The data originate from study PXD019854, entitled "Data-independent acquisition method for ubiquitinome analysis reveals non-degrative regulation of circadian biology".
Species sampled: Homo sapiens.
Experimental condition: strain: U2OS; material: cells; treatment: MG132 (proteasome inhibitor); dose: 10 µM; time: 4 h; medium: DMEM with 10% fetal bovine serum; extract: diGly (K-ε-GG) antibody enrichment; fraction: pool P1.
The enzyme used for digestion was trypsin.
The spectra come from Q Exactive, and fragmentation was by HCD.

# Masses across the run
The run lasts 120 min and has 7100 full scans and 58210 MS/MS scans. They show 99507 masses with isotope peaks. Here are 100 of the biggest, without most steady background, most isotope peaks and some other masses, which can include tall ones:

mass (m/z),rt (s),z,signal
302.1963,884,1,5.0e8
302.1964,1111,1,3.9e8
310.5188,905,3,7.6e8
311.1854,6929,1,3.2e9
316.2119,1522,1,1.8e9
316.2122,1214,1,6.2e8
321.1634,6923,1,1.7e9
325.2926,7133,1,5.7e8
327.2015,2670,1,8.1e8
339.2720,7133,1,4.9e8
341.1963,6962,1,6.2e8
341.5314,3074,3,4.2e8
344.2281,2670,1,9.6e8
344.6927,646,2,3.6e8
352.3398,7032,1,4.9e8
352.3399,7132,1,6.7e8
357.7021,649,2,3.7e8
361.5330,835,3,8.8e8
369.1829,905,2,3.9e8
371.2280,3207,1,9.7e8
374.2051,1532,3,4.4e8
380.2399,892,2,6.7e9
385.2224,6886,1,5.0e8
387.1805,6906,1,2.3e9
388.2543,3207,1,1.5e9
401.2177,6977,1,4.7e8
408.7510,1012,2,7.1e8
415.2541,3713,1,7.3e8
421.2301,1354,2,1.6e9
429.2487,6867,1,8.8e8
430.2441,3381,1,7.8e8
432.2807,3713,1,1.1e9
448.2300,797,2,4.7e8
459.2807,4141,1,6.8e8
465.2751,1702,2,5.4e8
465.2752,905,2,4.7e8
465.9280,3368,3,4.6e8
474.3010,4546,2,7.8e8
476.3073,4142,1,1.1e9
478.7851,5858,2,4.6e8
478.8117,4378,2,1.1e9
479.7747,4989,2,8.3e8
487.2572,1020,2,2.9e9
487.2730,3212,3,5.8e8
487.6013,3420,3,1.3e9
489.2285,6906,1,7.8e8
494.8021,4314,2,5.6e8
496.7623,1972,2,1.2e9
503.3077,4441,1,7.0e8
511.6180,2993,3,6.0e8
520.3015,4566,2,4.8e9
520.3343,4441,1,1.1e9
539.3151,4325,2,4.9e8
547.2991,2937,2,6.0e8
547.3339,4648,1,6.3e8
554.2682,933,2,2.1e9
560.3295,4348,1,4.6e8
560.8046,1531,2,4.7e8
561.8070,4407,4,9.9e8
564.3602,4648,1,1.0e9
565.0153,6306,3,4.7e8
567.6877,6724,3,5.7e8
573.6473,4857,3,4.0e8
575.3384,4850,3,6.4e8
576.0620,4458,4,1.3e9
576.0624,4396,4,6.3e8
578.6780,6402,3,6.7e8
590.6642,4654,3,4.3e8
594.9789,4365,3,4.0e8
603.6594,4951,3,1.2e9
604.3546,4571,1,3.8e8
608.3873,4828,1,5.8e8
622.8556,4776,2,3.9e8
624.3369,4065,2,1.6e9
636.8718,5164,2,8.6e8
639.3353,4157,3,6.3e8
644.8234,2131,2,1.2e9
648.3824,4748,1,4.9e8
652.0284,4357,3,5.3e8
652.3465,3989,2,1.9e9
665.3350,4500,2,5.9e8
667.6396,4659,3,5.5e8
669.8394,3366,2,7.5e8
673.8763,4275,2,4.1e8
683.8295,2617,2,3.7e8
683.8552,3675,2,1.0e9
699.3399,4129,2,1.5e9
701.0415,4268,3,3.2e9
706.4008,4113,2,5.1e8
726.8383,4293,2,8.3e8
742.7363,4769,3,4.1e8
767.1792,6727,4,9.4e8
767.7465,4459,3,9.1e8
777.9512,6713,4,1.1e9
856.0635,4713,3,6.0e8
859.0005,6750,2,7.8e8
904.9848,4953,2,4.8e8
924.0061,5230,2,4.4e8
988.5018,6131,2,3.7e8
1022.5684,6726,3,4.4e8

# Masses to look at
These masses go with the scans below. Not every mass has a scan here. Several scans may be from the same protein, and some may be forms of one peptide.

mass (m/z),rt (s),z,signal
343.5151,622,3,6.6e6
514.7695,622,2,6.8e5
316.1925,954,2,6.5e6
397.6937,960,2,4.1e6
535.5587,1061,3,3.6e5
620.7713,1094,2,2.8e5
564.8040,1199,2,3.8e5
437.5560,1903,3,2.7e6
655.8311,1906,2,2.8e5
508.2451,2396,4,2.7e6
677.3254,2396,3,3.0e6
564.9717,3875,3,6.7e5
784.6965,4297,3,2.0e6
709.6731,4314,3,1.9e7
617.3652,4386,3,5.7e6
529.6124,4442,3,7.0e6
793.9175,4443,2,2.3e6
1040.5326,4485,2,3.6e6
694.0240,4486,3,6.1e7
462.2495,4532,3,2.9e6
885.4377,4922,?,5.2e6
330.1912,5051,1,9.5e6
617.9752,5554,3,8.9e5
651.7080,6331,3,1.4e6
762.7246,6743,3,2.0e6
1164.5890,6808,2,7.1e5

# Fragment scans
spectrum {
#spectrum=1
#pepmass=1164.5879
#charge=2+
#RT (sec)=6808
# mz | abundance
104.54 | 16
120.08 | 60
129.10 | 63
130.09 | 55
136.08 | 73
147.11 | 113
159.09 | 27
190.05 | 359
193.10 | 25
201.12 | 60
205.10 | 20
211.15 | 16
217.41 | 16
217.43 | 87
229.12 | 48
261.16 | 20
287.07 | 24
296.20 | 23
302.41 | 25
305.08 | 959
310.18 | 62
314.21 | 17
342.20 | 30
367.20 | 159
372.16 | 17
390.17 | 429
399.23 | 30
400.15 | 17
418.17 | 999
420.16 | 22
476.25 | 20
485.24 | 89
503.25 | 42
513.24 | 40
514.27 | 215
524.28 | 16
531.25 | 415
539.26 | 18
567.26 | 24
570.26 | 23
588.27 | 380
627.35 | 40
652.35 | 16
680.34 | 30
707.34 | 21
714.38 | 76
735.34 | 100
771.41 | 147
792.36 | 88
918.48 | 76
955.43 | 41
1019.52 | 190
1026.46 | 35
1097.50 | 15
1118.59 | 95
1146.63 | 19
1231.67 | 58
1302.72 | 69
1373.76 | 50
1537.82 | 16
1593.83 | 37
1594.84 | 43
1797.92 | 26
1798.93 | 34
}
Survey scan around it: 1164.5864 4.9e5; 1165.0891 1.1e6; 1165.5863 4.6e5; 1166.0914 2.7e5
Marked peaks: 147.11: y1 +K | 310.18: y2 +Y | 367.20: y3 +G | 514.27: y4 +F | 627.35: y5 +I | 714.38: y6 +S | 771.41: y7 +G | 918.48: y8 +F | 1019.52: y9 +T | 1118.59: y10 +V | 1231.67: y11 +L | 1302.72: y12 +A | 1373.76: y13 +A | 1593.83: y15 +GY | 1797.92: y17 +GF | 190.05: b1 +(+42.01)-M(+15.99) | 305.08: b2 +D | 418.17: b3 +L | 531.25: b4 +I | 588.27: b5 +G | 735.34: b6 +F | 792.36: b7 +G | 955.43: b8 +Y | 1026.46: b9 +A | 1097.50: b10 +A | 129.10: y1-H2O | 130.09: y1-NH3 | 287.07: b2-H2O | 400.15: b3-H2O | 513.24: b4-H2O | 524.28: b5-CH4SO | 570.26: b5-H2O | 390.17: a3 | 503.25: a4 | 707.34: a6 | 201.12: VT internal | 205.10: GF internal | 229.12: DL internal | 261.16: IF internal | 296.20: LVT-H2O internal | 314.21: LVT internal | 342.20: DLI internal | 399.23: DLIG internal | 120.08: immonium F | 136.08: immonium Y | 1594.84: y15 iso1 | 1798.93: y17 iso1
Proposed sequence: (+42.01)-M(+15.99)DLIGFGYAALVTFGSIFGYK (prob. 0.99)

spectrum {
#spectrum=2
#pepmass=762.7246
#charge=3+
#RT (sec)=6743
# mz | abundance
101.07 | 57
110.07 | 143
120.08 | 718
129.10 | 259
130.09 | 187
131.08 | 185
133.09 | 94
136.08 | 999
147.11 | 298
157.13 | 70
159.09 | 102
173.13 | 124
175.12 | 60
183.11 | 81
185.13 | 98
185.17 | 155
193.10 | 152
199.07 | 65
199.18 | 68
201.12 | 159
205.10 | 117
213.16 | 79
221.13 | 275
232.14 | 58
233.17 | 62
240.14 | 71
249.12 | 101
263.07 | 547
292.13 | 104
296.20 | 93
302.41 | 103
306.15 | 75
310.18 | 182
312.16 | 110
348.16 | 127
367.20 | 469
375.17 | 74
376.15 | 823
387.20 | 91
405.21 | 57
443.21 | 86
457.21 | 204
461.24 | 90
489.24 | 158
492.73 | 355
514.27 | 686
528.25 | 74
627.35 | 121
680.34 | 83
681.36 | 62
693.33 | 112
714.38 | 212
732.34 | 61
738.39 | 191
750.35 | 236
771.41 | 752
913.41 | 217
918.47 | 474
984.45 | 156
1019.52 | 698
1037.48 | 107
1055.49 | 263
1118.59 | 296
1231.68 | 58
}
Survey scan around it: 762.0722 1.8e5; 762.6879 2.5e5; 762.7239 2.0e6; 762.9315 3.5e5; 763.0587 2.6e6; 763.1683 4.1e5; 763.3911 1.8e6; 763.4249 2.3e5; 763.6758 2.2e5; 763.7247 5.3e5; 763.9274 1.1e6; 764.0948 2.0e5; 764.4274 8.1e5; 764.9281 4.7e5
Against scan 1, this peptide measures about 42.01 Da lighter. The peaks in common include that scan's y4, y5, y6, y7, y8, y9, y10 and y11. Moved by the same mass: scan 1's b2 to 263.07, b3 to 376.15, b4 to 489.24, b6 to 693.33, b7 to 750.35.
Marked peaks: 147.11: y1 +K | 310.18: y2 +Y | 367.20: y3 +G | 514.27: y4 +F | 627.35: y5 +I | 714.38: y6 +S | 771.41: y7 +G | 918.47: y8 +F | 1019.52: y9 +T | 1118.59: y10 +V | 1231.68: y11 +L | 263.07: b2 +M(+15.99)D | 376.15: b3 +L | 489.24: b4 +I | 693.33: b6 +GF | 750.35: b7 +G | 913.41: b8 +Y | 984.45: b9 +A | 1055.49: b10 +A | 129.10: y1-H2O | 130.09: y1-NH3 | 249.12: y4-NH3²⁺ | 199.07: b2-CH4SO | 312.16: b3-CH4SO | 528.25: b5-H2O | 732.34: b7-H2O | 1037.48: b10-H2O | 348.16: a3 | 461.24: a4 | 157.13: AL-CO internal | 173.13: VT-CO internal | 183.11: VT-H2O internal | 185.13: AL internal | 185.17: LV-CO internal | 201.12: VT internal | 205.10: GF internal | 213.16: LV internal | 292.13: GYA internal | 306.15: YAA internal | 405.21: VTFG internal | 120.08: immonium F | 136.08: immonium Y
Proposed sequence: M(+15.99)DLIGFGYAALVTFGSIFGYK (prob. 0.99)

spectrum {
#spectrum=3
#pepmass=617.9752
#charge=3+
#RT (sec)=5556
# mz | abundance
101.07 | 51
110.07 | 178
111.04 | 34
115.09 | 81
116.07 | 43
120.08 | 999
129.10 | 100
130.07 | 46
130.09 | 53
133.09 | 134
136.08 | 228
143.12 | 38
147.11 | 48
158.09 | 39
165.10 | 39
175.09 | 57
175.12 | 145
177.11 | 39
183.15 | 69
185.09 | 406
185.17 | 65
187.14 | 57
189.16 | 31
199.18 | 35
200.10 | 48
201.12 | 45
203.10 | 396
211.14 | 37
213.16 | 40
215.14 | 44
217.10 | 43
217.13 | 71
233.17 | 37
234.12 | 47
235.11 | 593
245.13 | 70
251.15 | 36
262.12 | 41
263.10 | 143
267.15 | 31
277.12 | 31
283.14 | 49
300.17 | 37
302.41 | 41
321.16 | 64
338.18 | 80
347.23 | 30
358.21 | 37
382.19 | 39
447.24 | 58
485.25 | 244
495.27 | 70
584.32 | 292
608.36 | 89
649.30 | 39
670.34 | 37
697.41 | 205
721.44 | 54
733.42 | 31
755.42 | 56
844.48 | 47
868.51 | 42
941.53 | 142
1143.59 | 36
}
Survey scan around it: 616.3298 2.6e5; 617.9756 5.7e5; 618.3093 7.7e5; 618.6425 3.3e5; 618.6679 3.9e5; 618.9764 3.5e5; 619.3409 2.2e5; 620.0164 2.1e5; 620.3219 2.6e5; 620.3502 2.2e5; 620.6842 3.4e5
Marked peaks: 175.12: y1 +R | 338.18: y2 +Y | 485.25: y3 +F | 584.32: y4 +V | 697.41: y5 +L | 844.48: y6 +F | 941.53: y7 +P | 1143.59: y9 +SD | 263.10: b2 +DF | 158.09: y1-NH3 | 321.16: y2-NH3 | 235.11: a2 | 185.17: LV-CO internal | 213.16: LV internal | 217.13: PF-CO internal | 245.13: PF internal | 300.17: GK(+114.04) internal | 358.21: PFL internal | 447.24: FGK(+114.04) internal | 120.08: immonium F | 136.08: immonium Y
Proposed sequence: DFFGK(+114.04)SDPFLVFYR (prob. 0.99)

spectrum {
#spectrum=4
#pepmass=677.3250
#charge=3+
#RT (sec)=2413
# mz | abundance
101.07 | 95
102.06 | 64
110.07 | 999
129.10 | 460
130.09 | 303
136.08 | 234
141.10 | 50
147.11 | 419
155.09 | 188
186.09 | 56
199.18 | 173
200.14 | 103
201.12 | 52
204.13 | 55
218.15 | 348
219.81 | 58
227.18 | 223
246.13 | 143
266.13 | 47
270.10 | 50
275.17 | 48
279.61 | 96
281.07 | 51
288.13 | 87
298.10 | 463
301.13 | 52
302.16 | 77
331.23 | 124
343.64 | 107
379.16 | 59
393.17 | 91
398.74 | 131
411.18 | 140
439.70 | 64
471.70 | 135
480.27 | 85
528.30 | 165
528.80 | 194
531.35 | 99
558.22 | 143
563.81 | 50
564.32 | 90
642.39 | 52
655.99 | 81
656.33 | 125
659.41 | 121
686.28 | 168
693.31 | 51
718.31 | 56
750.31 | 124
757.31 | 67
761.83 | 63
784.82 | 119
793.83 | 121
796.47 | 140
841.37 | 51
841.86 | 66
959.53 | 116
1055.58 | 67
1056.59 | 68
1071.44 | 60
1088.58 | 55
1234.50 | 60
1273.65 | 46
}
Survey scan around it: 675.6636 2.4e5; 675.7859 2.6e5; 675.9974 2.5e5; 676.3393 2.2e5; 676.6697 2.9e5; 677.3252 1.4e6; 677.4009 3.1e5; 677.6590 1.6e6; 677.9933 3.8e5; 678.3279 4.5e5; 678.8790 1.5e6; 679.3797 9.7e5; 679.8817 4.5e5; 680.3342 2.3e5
Marked peaks: 147.11: y1 +K | 218.15: y2 +A | 331.23: y3 +L | 531.35: y5 +SI | 659.41: y6 +Q | 796.47: y7 +H | 398.74: y7²⁺ | 959.53: y8 +Y | 480.27: y8²⁺ | 1088.58: y9 +E | 1273.65: y11 +NA | 298.10: b2 +HC(+57.02) | 411.18: b3 +I | 558.22: b4 +M(+15.99) | 279.61: b4²⁺ | 686.28: b5 +Q | 343.64: b5²⁺ | 757.31: b6 +A | 379.16: b6²⁺ | 471.70: b8²⁺ +NA | 1071.44: b9 +E | 1234.50: b10 +Y | 750.31: b12²⁺ +HQ | 793.83: b13²⁺ +S | 129.10: y1-H2O | 130.09: y1-NH3 | 200.14: y2-H2O | 201.12: y2-NH3 | 642.39: y6-NH3 | 393.17: b3-H2O | 693.31: b6-CH4SO | 784.82: b13-H2O²⁺ | 841.37: b14-H2O²⁺ | 841.86: b14-NH3²⁺ | 270.10: a2 | 655.99: prec-CH4SO³⁺ | 186.09: AN internal | 199.18: IL-CO internal | 227.18: IL internal | 266.13: HQ internal | 301.13: YH internal | 101.07: immonium Q | 102.06: immonium E | 110.07: immonium H | 136.08: immonium Y | 656.33: prec-CH4SO³⁺ iso1
Proposed sequence: HC(+57.02)IM(+15.99)QANAEYHQSILAK (prob. 0.99)

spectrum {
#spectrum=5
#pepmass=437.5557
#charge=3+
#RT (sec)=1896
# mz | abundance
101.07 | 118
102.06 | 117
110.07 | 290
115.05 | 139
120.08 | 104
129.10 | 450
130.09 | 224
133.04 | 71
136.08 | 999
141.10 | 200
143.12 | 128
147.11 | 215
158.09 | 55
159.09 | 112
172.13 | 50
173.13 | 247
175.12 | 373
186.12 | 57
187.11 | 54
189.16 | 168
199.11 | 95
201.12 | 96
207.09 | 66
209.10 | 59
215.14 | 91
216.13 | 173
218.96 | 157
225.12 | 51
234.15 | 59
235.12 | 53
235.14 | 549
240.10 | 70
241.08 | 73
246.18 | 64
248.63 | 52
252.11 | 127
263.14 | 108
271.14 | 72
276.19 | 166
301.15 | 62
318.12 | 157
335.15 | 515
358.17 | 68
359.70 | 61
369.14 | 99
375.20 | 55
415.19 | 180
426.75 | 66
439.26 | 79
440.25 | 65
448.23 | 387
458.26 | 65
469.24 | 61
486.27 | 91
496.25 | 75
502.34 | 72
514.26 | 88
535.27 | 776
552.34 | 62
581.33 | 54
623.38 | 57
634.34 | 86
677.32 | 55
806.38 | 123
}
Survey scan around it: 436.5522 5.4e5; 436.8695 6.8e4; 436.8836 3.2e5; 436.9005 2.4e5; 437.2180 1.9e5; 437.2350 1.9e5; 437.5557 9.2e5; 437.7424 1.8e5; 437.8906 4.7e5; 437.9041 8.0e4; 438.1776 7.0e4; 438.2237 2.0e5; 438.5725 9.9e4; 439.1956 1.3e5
Marked peaks: 175.12: y1 +R | 335.15: y2 +C(+57.02) | 448.23: y3 +L | 535.27: y4 +S | 634.34: y5 +V | 806.38: y7 +GD | 263.14: b2 +YV | 677.32: b5 +K(+114.04)GD | 158.09: y1-NH3 | 318.12: y2-NH3 | 235.14: a2 | 173.13: SL-CO internal | 187.11: VS internal | 201.12: SL internal | 415.19: K(+114.04)GD internal | 514.26: VK(+114.04)GD internal | 133.04: immonium C(cam) | 136.08: immonium Y
Proposed sequence: YVK(+114.04)GDVSLC(+57.02)R (prob. 0.99)

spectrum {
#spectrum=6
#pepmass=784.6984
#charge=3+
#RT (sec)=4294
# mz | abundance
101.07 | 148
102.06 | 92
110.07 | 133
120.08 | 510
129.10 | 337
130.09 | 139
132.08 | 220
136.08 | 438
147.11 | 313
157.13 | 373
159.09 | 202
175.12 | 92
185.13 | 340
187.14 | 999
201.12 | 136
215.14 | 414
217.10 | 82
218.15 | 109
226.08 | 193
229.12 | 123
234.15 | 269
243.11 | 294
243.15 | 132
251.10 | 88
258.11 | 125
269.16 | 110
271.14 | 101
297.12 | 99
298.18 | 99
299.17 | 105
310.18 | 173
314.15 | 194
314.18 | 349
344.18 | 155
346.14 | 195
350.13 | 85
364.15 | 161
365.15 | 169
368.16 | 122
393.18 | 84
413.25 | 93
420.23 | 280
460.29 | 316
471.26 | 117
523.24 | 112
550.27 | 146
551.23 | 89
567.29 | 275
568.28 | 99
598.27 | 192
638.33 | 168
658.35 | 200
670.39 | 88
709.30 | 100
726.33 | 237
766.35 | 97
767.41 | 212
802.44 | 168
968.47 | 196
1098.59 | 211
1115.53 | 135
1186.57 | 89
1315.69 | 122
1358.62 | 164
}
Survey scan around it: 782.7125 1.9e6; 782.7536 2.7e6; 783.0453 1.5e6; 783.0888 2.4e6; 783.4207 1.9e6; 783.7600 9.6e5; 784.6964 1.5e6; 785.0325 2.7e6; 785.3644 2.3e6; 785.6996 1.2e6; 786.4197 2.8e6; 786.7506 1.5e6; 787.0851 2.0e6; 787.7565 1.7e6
Marked peaks: 147.11: y1 +K | 310.18: y2 +Y | 598.27: y4 +C(+57.02)Q | 726.33: y5 +Q | 968.47: y6 +K(+114.04) | 1115.53: y7 +F | 1186.57: y8 +A | 1358.62: y10 +GD | 185.13: b2 +LA | 299.17: b3 +N | 129.10: y1-H2O | 130.09: y1-NH3 | 420.23: y3-H2O | 709.30: y5-NH3 | 157.13: a2 | 258.11: AAD internal | 271.14: QAA internal | 314.15: ANQ internal | 350.13: ADY internal | 101.07: immonium Q | 120.08: immonium F | 136.08: immonium Y
Proposed sequence: LANQAADYFGDAFK(+114.04)QC(+57.02)QYK (prob. 0.99)

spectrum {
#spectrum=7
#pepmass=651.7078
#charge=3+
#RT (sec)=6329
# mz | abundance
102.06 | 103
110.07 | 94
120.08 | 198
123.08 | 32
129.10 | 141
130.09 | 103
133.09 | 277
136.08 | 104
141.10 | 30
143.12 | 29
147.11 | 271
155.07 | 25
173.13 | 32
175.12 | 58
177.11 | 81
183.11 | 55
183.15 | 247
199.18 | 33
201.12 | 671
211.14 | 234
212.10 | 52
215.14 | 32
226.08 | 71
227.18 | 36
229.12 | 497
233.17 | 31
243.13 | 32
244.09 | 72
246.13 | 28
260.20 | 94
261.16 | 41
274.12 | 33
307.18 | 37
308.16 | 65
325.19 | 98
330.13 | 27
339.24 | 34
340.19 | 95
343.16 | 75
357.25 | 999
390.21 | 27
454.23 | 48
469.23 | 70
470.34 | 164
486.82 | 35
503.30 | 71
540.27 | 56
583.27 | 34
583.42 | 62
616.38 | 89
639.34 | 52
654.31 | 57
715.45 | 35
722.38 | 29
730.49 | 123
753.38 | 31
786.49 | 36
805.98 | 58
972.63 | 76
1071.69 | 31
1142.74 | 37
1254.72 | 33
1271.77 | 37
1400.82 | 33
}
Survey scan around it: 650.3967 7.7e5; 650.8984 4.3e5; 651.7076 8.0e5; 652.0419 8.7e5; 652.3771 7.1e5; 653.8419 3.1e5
Marked peaks: 147.11: y1 +K | 260.20: y2 +L | 357.25: y3 +P | 470.34: y4 +I | 583.42: y5 +L | 730.49: y6 +F | 972.63: y7 +K(+114.04) | 486.82: y7²⁺ | 1071.69: y8 +V | 1142.74: y9 +A | 1271.77: y10 +E | 1400.82: y11 +E | 805.98: y13²⁺ +PL | 229.12: b2 +VE | 343.16: b3 +N | 129.10: y1-H2O | 130.09: y1-NH3 | 339.24: y3-H2O | 201.12: a2 | 183.15: PL-CO internal | 199.18: LI-CO internal | 211.14: PL internal | 212.10: NP internal | 215.14: LE-CO internal | 226.08: EN-H2O internal | 227.18: LI internal | 233.17: FL-CO internal | 243.13: LE internal | 244.09: EN internal | 261.16: FL internal | 325.19: NPL internal | 330.13: EEA internal | 340.19: PLE internal | 390.21: K(+114.04)F internal | 454.23: ENPL internal | 469.23: PLEE internal | 503.30: K(+114.04)FL internal | 540.27: PLEEA internal | 616.38: K(+114.04)FLI internal | 639.34: PLEEAV internal | 102.06: immonium E | 120.08: immonium F
Proposed sequence: VENPLEEAVK(+114.04)FLIPLK (prob. 0.99)

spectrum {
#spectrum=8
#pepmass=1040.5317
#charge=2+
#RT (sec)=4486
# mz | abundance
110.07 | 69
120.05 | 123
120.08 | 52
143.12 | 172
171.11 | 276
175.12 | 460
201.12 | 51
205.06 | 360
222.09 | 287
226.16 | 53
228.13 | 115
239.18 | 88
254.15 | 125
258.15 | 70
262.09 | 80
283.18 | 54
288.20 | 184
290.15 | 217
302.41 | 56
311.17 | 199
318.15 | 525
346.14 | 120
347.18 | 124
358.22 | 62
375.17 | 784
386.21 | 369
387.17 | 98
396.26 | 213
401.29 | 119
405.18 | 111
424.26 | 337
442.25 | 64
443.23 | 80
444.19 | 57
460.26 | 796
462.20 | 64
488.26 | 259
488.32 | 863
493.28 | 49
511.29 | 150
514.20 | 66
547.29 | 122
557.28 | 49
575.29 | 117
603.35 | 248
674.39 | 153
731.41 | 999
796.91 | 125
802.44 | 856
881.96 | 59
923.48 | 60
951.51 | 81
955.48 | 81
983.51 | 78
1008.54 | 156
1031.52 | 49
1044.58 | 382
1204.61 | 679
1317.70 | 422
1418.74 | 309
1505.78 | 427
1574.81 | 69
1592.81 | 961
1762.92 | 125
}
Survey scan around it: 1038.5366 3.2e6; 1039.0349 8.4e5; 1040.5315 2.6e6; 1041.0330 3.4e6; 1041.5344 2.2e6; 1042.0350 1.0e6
Marked peaks: 175.12: y1 +R | 288.20: y2 +L | 401.29: y3 +L | 488.32: y4 +S | 603.35: y5 +D | 674.39: y6 +A | 731.41: y7 +G | 802.44: y8 +A | 1044.58: y9 +K(+114.04) | 1204.61: y10 +C(+57.02) | 1317.70: y11 +L | 1418.74: y12 +T | 1505.78: y13 +S | 1592.81: y14 +S | 796.91: y14²⁺ | 1762.92: y16 +GI | 881.96: y16²⁺ | 955.48: y17²⁺ +M(+15.99) | 171.11: b2 +GL | 318.15: b3 +M(+15.99) | 375.17: b4 +G | 488.26: b5 +I | 575.29: b6 +S | 1574.81: y14-H2O | 923.48: y17-CH4SO²⁺ | 254.15: b3-CH4SO | 311.17: b4-CH4SO | 424.26: b5-CH4SO | 511.29: b6-CH4SO | 557.28: b6-H2O | 143.12: a2 | 290.15: a3 | 347.18: a4 | 460.26: a5 | 547.29: a6 | 1008.54: prec-CH4SO²⁺ | 1031.52: prec-H2O²⁺ | 201.12: IS internal | 205.06: M(+15.99)G internal | 258.15: GIS internal | 405.18: M(+15.99)GIS internal | 462.20: STLC(+57.02) internal
Proposed sequence: GLM(+15.99)GISSTLC(+57.02)K(+114.04)AGADSLLR (prob. 0.99)

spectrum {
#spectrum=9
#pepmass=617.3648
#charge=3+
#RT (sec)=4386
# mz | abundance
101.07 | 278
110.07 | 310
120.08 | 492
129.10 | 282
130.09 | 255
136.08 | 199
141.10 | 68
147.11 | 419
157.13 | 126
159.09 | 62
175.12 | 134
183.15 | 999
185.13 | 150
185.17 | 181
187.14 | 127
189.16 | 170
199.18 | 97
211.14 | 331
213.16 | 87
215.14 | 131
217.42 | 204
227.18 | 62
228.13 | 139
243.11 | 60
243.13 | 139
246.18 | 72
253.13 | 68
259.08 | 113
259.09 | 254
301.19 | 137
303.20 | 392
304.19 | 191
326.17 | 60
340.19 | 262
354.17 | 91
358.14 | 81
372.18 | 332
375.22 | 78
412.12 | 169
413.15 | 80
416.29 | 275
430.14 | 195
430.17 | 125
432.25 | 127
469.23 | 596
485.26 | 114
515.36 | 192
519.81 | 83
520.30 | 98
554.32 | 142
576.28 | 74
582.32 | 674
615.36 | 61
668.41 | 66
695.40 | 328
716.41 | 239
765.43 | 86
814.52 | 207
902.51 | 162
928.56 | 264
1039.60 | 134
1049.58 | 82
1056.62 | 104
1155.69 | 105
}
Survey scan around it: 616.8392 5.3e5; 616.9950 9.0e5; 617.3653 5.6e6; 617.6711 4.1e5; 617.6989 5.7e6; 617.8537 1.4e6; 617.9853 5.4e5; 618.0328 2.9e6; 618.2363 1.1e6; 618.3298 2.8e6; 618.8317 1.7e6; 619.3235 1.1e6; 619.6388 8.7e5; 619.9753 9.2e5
Marked peaks: 147.11: y1 +K | 246.18: y2 +V | 303.20: y3 +G | 416.29: y4 +I | 515.36: y5 +V | 814.52: y7 +GK(+114.04) | 928.56: y8 +N | 1056.62: y9 +Q | 1155.69: y10 +V | 211.14: b2 +PI | 340.19: b3 +E | 469.23: b4 +E | 582.32: b5 +I | 695.40: b6 +I | 129.10: y1-H2O | 130.09: y1-NH3 | 1039.60: y9-NH3 | 520.30: y9-NH3²⁺ | 183.15: a2 | 554.32: a5 | 185.17: IV-CO internal | 199.18: II-CO internal | 213.16: IV internal | 215.14: IE-CO internal | 227.18: II internal | 228.13: VQ internal | 243.11: QN internal | 243.13: IE internal | 259.09: EE internal | 354.17: IEE-H2O internal | 372.18: IEE internal | 485.26: IEEI internal | 101.07: immonium Q
Proposed sequence: PIEEIIVQNGK(+114.04)VIGVK (prob. 0.99)

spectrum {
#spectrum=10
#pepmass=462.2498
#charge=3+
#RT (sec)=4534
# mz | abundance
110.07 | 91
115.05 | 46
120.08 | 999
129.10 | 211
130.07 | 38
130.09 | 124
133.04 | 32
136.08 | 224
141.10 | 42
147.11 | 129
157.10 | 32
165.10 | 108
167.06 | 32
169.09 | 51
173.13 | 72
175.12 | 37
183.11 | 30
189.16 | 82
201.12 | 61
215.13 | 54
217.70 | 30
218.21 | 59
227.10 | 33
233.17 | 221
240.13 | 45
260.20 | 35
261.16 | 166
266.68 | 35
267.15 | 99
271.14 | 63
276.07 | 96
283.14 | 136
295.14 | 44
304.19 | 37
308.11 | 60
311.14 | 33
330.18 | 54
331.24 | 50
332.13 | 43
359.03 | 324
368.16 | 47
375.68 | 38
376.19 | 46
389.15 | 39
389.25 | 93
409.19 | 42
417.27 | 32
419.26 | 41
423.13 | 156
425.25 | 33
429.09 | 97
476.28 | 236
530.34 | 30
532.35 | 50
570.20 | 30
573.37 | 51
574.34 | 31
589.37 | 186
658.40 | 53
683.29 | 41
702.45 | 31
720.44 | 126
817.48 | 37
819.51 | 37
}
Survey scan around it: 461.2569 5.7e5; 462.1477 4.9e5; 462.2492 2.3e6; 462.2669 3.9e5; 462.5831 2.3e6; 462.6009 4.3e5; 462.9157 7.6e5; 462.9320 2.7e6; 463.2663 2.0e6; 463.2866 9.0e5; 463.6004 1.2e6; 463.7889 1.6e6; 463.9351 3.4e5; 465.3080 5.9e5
Marked peaks: 147.11: y1 +K | 389.25: y2 +K(+114.04) | 476.28: y3 +S | 589.37: y4 +L | 702.45: y5 +I | 817.48: y6 +D | 261.16: b2 +IF | 683.29: b5 +FC(+57.02)D | 129.10: y1-H2O | 130.09: y1-NH3 | 233.17: a2 | 389.15: C(+57.02)DI internal | 423.13: FC(+57.02)D internal | 570.20: FFC(+57.02)D internal | 120.08: immonium F | 133.04: immonium C(cam)
Proposed sequence: IFFC(+57.02)DILSK(+114.04)K (prob. 0.99)

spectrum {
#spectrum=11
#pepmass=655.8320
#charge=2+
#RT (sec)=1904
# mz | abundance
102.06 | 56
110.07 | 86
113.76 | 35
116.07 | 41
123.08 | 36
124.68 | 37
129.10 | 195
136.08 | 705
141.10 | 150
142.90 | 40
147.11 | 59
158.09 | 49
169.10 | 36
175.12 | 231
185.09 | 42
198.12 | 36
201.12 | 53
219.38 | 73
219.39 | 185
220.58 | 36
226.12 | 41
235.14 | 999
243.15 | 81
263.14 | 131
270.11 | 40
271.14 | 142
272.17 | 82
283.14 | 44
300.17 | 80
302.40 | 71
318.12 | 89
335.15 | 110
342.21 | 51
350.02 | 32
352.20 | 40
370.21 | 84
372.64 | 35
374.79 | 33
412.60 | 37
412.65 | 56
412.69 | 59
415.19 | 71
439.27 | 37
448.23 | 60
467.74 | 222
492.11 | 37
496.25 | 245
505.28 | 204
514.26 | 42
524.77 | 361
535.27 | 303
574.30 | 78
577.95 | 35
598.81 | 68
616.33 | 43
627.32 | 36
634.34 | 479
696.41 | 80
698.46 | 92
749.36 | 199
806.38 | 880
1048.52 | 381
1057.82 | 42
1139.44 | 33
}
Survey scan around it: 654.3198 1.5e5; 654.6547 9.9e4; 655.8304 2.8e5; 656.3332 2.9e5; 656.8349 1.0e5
Same neutral mass as scan 5, in a different charge state and at about the same time. The peaks in common include that scan's b2, y1, y2, y3, y4, y5 and y7.
Marked peaks: 175.12: y1 +R | 335.15: y2 +C(+57.02) | 448.23: y3 +L | 535.27: y4 +S | 634.34: y5 +V | 749.36: y6 +D | 806.38: y7 +G | 1048.52: y8 +K(+114.04) | 524.77: y8²⁺ | 574.30: y9²⁺ +V | 263.14: b2 +YV | 505.28: b3 +K(+114.04) | 158.09: y1-NH3 | 318.12: y2-NH3 | 616.33: y5-H2O | 235.14: a2 | 201.12: SL internal | 272.17: K(+114.04)G-CO internal | 300.17: K(+114.04)G internal | 342.21: VK(+114.04) internal | 415.19: K(+114.04)GD internal | 514.26: VK(+114.04)GD internal | 136.08: immonium Y
Proposed sequence: YVK(+114.04)GDVSLC(+57.02)R (prob. 0.99)

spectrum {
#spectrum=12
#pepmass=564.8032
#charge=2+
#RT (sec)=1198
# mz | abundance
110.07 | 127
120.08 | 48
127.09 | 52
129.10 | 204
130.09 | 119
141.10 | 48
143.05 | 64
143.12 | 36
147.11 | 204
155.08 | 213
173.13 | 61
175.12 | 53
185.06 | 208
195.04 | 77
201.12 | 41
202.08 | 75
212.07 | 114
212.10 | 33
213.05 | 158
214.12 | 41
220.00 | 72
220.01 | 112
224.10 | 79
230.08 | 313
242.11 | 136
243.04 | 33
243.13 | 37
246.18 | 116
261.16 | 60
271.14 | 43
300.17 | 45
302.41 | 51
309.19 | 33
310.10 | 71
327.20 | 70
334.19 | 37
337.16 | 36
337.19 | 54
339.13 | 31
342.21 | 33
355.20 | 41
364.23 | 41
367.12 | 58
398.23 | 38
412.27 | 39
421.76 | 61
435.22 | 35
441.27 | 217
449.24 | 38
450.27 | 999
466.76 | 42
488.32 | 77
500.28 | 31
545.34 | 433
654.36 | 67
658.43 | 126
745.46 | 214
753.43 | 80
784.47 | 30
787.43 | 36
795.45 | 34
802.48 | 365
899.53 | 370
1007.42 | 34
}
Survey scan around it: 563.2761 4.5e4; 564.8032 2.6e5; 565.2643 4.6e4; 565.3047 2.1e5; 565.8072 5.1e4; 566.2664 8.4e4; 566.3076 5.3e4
Marked peaks: 147.11: y1 +K | 246.18: y2 +V | 488.32: y3 +K(+114.04) | 545.34: y4 +G | 745.46: y6 +SI | 802.48: y7 +G | 899.53: y8 +P | 450.27: y8²⁺ | 230.08: b2 +DN | 129.10: y1-H2O | 130.09: y1-NH3 | 364.23: y6-H2O²⁺ | 784.47: y7-H2O | 441.27: y8-H2O²⁺ | 212.07: b2-H2O | 213.05: b2-NH3 | 310.10: b3-NH3 | 367.12: b4-NH3 | 202.08: a2 | 127.09: PG-CO internal | 155.08: PG internal | 173.13: SI-CO internal | 201.12: SI internal | 212.10: NP internal | 224.10: PGS-H2O internal | 242.11: PGS internal | 300.17: GK(+114.04) internal | 342.21: K(+114.04)V internal | 355.20: PGSI internal | 500.28: SIGK(+114.04) internal | 654.36: PGSIGK(+114.04) internal
Proposed sequence: DNPGSIGK(+114.04)VK (prob. 0.99)

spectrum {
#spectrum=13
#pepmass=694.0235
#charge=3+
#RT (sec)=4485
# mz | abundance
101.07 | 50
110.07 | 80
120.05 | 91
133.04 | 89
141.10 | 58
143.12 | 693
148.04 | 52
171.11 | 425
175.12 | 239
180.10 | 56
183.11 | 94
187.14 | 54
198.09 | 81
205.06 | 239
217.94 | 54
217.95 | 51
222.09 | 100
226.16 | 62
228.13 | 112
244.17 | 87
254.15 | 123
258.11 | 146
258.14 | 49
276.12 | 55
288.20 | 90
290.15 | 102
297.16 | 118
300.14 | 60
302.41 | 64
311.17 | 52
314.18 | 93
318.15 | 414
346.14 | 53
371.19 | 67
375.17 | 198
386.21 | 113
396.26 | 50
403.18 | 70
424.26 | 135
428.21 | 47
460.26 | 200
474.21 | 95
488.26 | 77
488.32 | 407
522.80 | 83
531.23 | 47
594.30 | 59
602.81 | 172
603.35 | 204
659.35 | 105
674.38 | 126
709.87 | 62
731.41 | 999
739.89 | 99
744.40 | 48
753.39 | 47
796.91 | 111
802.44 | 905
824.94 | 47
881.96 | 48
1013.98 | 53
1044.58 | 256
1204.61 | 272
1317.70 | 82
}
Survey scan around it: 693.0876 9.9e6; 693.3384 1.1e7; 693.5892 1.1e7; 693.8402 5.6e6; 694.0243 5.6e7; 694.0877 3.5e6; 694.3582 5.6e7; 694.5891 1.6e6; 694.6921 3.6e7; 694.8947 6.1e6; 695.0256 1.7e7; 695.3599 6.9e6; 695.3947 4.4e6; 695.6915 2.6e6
The same neutral mass as scan 8, in a different charge state and at about the same time. Shared peaks include that scan's y6, y7, y8, y9, y10, y11, y14²⁺ and y16²⁺.
Marked peaks: 175.12: y1 +R | 288.20: y2 +L | 488.32: y4 +SL | 674.38: y6 +AD | 731.41: y7 +G | 802.44: y8 +A | 1044.58: y9 +K(+114.04) | 522.80: y9²⁺ | 1204.61: y10 +C(+57.02) | 602.81: y10²⁺ | 1317.70: y11 +L | 659.35: y11²⁺ | 709.87: y12²⁺ +T | 753.39: y13²⁺ +S | 796.91: y14²⁺ +S | 881.96: y16²⁺ +GI | 171.11: b2 +GL | 318.15: b3 +M(+15.99) | 375.17: b4 +G | 488.26: b5 +I | 594.30: y10-NH3²⁺ | 254.15: b3-CH4SO | 300.14: b3-H2O | 311.17: b4-CH4SO | 424.26: b5-CH4SO | 143.12: a2 | 290.15: a3 | 460.26: a5 | 205.06: M(+15.99)G internal | 258.11: SST-H2O internal | 258.14: GIS internal | 276.12: SST internal | 314.18: K(+114.04)A internal | 403.18: C(+57.02)K(+114.04) internal | 474.21: C(+57.02)K(+114.04)A internal | 133.04: immonium C(cam)
Proposed sequence: GLM(+15.99)GISSTLC(+57.02)K(+114.04)AGADSLLR (prob. 0.99)

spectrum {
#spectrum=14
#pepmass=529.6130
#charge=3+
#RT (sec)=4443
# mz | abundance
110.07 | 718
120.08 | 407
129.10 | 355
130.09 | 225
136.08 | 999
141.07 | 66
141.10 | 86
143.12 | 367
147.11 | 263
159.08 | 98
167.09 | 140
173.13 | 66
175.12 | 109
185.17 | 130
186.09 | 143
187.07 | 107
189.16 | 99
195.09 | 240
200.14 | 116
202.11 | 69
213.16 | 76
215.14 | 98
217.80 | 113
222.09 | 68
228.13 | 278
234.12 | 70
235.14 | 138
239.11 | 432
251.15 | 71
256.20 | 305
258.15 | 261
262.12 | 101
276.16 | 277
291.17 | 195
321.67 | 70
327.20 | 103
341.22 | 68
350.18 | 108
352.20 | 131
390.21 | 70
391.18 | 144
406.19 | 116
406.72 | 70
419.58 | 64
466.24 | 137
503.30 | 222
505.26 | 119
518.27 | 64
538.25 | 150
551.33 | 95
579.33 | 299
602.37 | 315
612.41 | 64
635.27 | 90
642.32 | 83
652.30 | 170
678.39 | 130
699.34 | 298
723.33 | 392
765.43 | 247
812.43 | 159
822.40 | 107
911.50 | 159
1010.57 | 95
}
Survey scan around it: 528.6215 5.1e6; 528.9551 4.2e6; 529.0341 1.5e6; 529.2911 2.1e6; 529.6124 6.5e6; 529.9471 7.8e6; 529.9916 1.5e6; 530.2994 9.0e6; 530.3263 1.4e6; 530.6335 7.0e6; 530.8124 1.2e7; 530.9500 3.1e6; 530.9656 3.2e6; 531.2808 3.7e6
Marked peaks: 147.11: y1 +K | 276.16: y2 +E | 391.18: y3 +D | 538.25: y4 +F | 652.30: y5 +N | 723.33: y6 +A | 822.40: y7 +V | 390.21: b2 +K(+114.04)F | 503.30: b3 +L | 602.37: b4 +V | 765.43: b5 +Y | 129.10: y1-H2O | 130.09: y1-NH3 | 258.15: y2-H2O | 635.27: y5-NH3 | 120.08: immonium F | 136.08: immonium Y
Proposed sequence: K(+114.04)FLVYVANFDEK (prob. 0.99)

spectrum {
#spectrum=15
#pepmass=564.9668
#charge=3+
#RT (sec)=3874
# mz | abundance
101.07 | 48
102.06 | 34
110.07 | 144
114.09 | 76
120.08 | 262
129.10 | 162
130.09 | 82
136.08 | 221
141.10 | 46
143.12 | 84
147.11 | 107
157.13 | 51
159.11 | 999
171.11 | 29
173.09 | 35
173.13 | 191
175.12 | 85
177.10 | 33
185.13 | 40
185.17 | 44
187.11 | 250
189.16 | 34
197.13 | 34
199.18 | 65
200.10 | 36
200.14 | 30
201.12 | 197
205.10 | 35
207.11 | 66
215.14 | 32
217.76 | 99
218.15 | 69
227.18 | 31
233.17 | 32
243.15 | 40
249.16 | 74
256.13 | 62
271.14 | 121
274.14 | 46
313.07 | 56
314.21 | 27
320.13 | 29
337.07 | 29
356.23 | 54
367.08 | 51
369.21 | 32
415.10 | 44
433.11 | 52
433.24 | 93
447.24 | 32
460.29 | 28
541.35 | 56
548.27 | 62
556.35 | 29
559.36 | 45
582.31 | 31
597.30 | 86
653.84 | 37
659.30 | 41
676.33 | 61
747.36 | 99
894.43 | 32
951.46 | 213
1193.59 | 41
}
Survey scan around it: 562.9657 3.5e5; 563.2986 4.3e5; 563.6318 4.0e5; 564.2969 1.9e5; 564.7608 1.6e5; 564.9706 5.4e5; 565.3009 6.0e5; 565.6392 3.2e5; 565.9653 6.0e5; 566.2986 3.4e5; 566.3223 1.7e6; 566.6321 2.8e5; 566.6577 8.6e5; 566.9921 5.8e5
Marked peaks: 147.11: y1 +K | 218.15: y2 +A | 433.24: y4 +SQ | 548.27: y5 +D | 676.33: y6 +Q | 747.36: y7 +A | 894.43: y8 +F | 951.46: y9 +G | 1193.59: y10 +K(+114.04) | 597.30: y10²⁺ | 653.84: y11²⁺ +L | 187.11: b2 +SV | 274.14: b3 +S | 129.10: y1-H2O | 130.09: y1-NH3 | 200.14: y2-H2O | 201.12: y2-NH3 | 659.30: y6-NH3 | 256.13: b3-H2O | 369.21: b4-H2O | 159.11: a2 | 177.10: GF-CO internal | 199.18: LL-CO internal | 200.10: AQ internal | 205.10: GF internal | 227.18: LL internal | 314.21: SLL internal | 356.23: LK(+114.04) internal | 447.24: K(+114.04)GF internal | 556.35: SLLK(+114.04) internal | 101.07: immonium Q | 120.08: immonium F
Proposed sequence: SVSLLK(+114.04)GFAQDSQAK (prob. 0.90)

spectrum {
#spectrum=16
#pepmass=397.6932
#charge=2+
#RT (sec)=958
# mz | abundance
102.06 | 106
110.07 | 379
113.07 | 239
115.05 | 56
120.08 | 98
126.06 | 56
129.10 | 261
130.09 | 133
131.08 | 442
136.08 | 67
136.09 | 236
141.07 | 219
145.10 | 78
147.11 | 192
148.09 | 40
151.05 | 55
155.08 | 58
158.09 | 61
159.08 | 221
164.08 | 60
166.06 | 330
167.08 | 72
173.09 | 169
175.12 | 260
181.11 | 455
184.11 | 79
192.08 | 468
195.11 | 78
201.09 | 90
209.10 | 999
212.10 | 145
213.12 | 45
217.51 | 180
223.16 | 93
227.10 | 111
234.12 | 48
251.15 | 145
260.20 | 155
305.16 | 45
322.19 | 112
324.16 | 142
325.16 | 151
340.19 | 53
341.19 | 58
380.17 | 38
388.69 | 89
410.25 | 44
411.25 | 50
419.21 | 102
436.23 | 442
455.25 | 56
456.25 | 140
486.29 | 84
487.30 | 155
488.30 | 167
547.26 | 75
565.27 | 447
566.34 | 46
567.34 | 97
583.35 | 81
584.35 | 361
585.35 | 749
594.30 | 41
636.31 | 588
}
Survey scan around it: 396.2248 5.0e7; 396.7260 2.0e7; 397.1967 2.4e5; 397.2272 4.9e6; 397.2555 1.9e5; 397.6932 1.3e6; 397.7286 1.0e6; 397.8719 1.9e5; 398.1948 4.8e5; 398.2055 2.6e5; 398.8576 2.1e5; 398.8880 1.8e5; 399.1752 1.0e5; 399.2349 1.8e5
Marked peaks: 175.12: y1 +R | 322.19: y2 +F | 436.23: y3 +N | 594.30: y5 +GT | 201.09: b2 +AE | 158.09: y1-NH3 | 305.16: y2-NH3 | 419.21: y3-NH3 | 173.09: a2 | 388.69: prec-H2O²⁺ | 102.06: immonium E | 120.08: immonium F
Proposed sequence: AEGTNFR (prob. 0.55) or something unlisted (prob. 0.45)

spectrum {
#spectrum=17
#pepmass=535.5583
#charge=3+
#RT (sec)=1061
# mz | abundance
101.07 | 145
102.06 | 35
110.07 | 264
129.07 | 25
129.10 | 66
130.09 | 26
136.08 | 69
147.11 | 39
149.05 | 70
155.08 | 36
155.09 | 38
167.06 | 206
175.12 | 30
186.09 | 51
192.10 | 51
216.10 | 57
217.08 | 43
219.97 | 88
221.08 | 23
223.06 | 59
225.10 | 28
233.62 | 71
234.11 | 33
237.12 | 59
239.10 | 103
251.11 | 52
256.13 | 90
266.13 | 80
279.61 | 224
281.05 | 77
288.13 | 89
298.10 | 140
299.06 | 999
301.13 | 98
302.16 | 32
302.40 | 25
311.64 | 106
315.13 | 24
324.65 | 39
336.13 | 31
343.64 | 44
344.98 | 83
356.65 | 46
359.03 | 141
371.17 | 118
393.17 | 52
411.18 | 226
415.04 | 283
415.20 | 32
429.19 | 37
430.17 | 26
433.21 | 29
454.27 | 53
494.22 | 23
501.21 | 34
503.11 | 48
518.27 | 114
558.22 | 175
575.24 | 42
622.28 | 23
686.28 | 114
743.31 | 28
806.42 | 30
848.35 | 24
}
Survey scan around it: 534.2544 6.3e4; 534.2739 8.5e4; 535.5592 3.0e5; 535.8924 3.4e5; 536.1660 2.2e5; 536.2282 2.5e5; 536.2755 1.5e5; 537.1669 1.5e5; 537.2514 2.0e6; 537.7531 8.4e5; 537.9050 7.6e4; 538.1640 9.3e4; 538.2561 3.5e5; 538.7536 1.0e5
Against scan 4, this peptide measures about 425.30 Da lighter. Shared peaks include scan 4's b2, b3, b4, b4²⁺, b5 and b5²⁺. Shifted by that mass, divided by the ion's charge: that scan's y6 to 234.11 (y2 here), y7 to 371.17 (y3 here), y7²⁺ to 186.09 (y3²⁺ here), y11 to 848.35 (y7 here).
Marked peaks: 234.11: y2 +QS | 371.17: y3 +H | 186.09: y3²⁺ | 848.35: y7 | 298.10: b2 +HC(+57.02) | 411.18: b3 +I | 558.22: b4 +M(+15.99) | 279.61: b4²⁺ | 686.28: b5 +Q | 343.64: b5²⁺ | 216.10: y2-H2O | 217.08: y2-NH3 | 393.17: b3-H2O | 494.22: b4-CH4SO | 622.28: b5-CH4SO | 315.13: NAE internal | 429.19: YHQ internal | 430.17: EYH internal | 501.21: AEYH internal | 101.07: immonium Q | 102.06: immonium E | 110.07: immonium H | 136.08: immonium Y
Proposed sequence: HC(+57.02)IM(+15.99)QANAEYHQS (prob. 0.99)

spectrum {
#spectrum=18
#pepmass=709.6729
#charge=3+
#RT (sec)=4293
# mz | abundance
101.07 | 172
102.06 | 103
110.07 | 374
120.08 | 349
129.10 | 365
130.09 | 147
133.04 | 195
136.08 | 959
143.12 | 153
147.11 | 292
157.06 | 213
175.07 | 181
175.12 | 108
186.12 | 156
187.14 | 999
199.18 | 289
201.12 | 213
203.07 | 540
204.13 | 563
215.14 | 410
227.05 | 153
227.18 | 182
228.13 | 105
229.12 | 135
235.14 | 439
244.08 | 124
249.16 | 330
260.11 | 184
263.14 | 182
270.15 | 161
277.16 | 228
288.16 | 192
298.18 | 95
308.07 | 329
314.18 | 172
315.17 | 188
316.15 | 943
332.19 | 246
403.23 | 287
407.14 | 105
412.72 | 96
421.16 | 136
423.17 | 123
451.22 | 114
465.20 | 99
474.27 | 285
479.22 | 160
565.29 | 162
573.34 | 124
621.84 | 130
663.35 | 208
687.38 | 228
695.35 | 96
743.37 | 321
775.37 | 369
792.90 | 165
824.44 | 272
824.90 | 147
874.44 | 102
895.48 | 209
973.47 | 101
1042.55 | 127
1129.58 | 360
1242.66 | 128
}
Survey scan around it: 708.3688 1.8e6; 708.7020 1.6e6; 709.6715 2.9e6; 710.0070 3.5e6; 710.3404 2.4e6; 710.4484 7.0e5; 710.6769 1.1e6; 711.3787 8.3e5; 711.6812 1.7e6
Marked peaks: 147.11: y1 +K | 204.13: y2 +G | 332.19: y3 +Q | 403.23: y4 +A | 474.27: y5 +A | 573.34: y6 +V | 687.38: y7 +N | 824.44: y8 +H | 412.72: y8²⁺ | 895.48: y9 +A | 1042.55: y10 +F | 1129.58: y11 +S | 565.29: y11²⁺ | 1242.66: y12 +I | 621.84: y12²⁺ | 695.35: y13²⁺ +M(+15.99) | 775.37: y14²⁺ +C(+57.02) | 824.90: y15²⁺ +V | 203.07: b2 +SD | 316.15: b3 +I | 479.22: b4 +Y | 129.10: y1-H2O | 130.09: y1-NH3 | 186.12: y2-H2O | 314.18: y3-H2O | 315.17: y3-NH3 | 743.37: y14-CH4SO²⁺ | 792.90: y15-CH4SO²⁺ | 175.07: a2 | 288.16: a3 | 451.22: a4 | 201.12: IS internal | 229.12: DI internal | 235.14: YV-CO internal | 249.16: IY-CO internal | 260.11: VC(+57.02) internal | 263.14: YV internal | 277.16: IY internal | 308.07: C(+57.02)M(+15.99) internal | 407.14: VC(+57.02)M(+15.99) internal | 421.16: C(+57.02)M(+15.99)I internal | 423.17: YVC(+57.02) internal | 101.07: immonium Q | 110.07: immonium H | 120.08: immonium F | 133.04: immonium C(cam) | 136.08: immonium Y
Proposed sequence: SDIYVC(+57.02)M(+15.99)ISFAHNVAAQGK (prob. 0.99)

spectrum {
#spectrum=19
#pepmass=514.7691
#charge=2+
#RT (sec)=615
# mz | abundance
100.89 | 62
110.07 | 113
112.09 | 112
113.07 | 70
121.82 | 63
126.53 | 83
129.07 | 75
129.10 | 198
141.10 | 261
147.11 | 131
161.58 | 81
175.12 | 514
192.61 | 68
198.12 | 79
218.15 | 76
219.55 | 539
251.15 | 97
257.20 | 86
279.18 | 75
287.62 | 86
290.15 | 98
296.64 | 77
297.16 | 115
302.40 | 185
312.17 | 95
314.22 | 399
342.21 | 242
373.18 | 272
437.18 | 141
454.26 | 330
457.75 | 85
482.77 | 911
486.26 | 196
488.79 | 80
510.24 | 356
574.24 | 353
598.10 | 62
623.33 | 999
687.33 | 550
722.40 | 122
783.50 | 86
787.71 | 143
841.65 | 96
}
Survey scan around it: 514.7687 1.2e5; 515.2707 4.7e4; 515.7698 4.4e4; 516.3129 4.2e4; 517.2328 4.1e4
Marked peaks: 175.12: y1 +R | 290.15: y2 +D | 437.18: y3 +M(+15.99) | 574.24: y4 +H | 287.62: y4²⁺ | 687.33: y5 +L | 342.21: b2 +K(+114.04)V | 373.18: y3-CH4SO | 510.24: y4-CH4SO | 623.33: y5-CH4SO | 722.40: y6-CH4SO | 314.22: a2 | 482.77: prec-CH4SO²⁺ | 110.07: immonium H | 112.09: immonium R-NH3
Proposed sequence: K(+114.04)VLHM(+15.99)DR (prob. 0.99)

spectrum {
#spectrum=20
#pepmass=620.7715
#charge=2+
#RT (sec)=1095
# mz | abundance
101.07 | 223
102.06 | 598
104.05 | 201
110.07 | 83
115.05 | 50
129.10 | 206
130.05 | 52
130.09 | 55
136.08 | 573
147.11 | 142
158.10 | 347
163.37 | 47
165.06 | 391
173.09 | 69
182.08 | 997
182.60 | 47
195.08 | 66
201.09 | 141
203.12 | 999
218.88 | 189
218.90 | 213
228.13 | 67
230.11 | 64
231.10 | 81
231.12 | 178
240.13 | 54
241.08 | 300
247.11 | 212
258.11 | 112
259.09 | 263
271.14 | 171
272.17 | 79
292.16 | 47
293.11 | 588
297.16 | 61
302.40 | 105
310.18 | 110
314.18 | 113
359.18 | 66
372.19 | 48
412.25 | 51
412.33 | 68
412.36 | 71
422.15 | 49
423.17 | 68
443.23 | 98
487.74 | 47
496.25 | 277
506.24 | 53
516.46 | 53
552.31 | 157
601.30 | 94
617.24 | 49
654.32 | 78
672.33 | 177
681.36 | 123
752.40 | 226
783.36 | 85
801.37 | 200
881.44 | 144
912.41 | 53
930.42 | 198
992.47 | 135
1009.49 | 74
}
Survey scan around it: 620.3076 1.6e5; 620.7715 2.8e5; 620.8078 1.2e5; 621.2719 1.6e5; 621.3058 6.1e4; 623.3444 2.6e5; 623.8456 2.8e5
Marked peaks: 182.08: y1 +Y | 314.18: b2 +AK(+114.04) | 601.30: b5 +GTE | 672.33: b6 +A | 801.37: b7 +E | 930.42: b8 +E | 293.11: y2-H2O | 422.15: y3-H2O | 297.16: b2-NH3 | 654.32: b6-H2O | 783.36: b7-H2O | 912.41: b8-H2O | 102.06: immonium E | 136.08: immonium Y
Proposed sequence: AK(+114.04)GTEAEEEY (prob. 0.99)

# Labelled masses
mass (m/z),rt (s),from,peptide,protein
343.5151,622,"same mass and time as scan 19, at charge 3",K(+114.04)VLHM(+15.99)DR,GDI2 (or a close relative)
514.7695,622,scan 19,K(+114.04)VLHM(+15.99)DR,GDI2 (or a close relative)
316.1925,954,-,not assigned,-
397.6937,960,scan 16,AEGTNFR (uncertain),"PDCD6IP, if the peptide is right"
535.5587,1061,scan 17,HC(+57.02)IM(+15.99)QANAEYHQS,PDCD6IP
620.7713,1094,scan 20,AK(+114.04)GTEAEEEY,FBXO34
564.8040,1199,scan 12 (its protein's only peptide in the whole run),DNPGSIGK(+114.04)VK,KIF26A (rests on one peptide)
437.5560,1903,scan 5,YVK(+114.04)GDVSLC(+57.02)R,FBXO34
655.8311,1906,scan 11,YVK(+114.04)GDVSLC(+57.02)R,FBXO34
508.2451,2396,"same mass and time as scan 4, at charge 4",HC(+57.02)IM(+15.99)QANAEYHQSILAK,PDCD6IP
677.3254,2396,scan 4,HC(+57.02)IM(+15.99)QANAEYHQSILAK,PDCD6IP
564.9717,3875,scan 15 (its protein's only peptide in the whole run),SVSLLK(+114.04)GFAQDSQAK,C2CD4C (rests on one peptide)
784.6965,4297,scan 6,LANQAADYFGDAFK(+114.04)QC(+57.02)QYK,PDCD6IP
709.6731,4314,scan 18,SDIYVC(+57.02)M(+15.99)ISFAHNVAAQGK,GDI2
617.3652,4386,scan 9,PIEEIIVQNGK(+114.04)VIGVK,GDI2
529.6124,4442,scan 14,K(+114.04)FLVYVANFDEK,GDI2
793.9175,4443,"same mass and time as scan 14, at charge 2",K(+114.04)FLVYVANFDEK,GDI2
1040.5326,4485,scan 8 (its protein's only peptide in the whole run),GLM(+15.99)GISSTLC(+57.02)K(+114.04)AGADSLLR,NFKBIE (rests on one peptide)
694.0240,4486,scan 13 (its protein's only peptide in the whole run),GLM(+15.99)GISSTLC(+57.02)K(+114.04)AGADSLLR,NFKBIE (rests on one peptide)
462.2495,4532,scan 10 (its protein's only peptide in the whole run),IFFC(+57.02)DILSK(+114.04)K,UBE3B (rests on one peptide)
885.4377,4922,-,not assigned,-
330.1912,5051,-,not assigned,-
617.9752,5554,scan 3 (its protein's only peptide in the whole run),DFFGK(+114.04)SDPFLVFYR,CPNE5 (or a close relative) (rests on one peptide)
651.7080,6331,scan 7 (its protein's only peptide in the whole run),VENPLEEAVK(+114.04)FLIPLK,NAA16 (rests on one peptide)
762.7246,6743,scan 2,M(+15.99)DLIGFGYAALVTFGSIFGYK,TMEM14A
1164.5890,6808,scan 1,(+42.01)-M(+15.99)DLIGFGYAALVTFGSIFGYK,TMEM14A

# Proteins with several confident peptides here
- Scans 4, 6 and 17: 3 peptides of Programmed cell death 6-interacting protein (PDCD6IP, Q8WUM4). These scans cover residues 216-234 and 249-265 of its 868 residues. Scan 16 may belong here too.
- Scans 5, 11 and 20: 2 peptides of F-box only protein 34 (FBXO34, Q9NWN3). These scans cover residues 639-648 and 702-711 of its 711 residues.
- Scans 9, 14, 18 and 19: 4 peptides of Rab GDP dissociation inhibitor beta (GDI2, P50395). These scans cover residues 29-35, 142-153, 254-269 and 330-348 of its 445 residues. 1 of the peptides could also come from a close relative.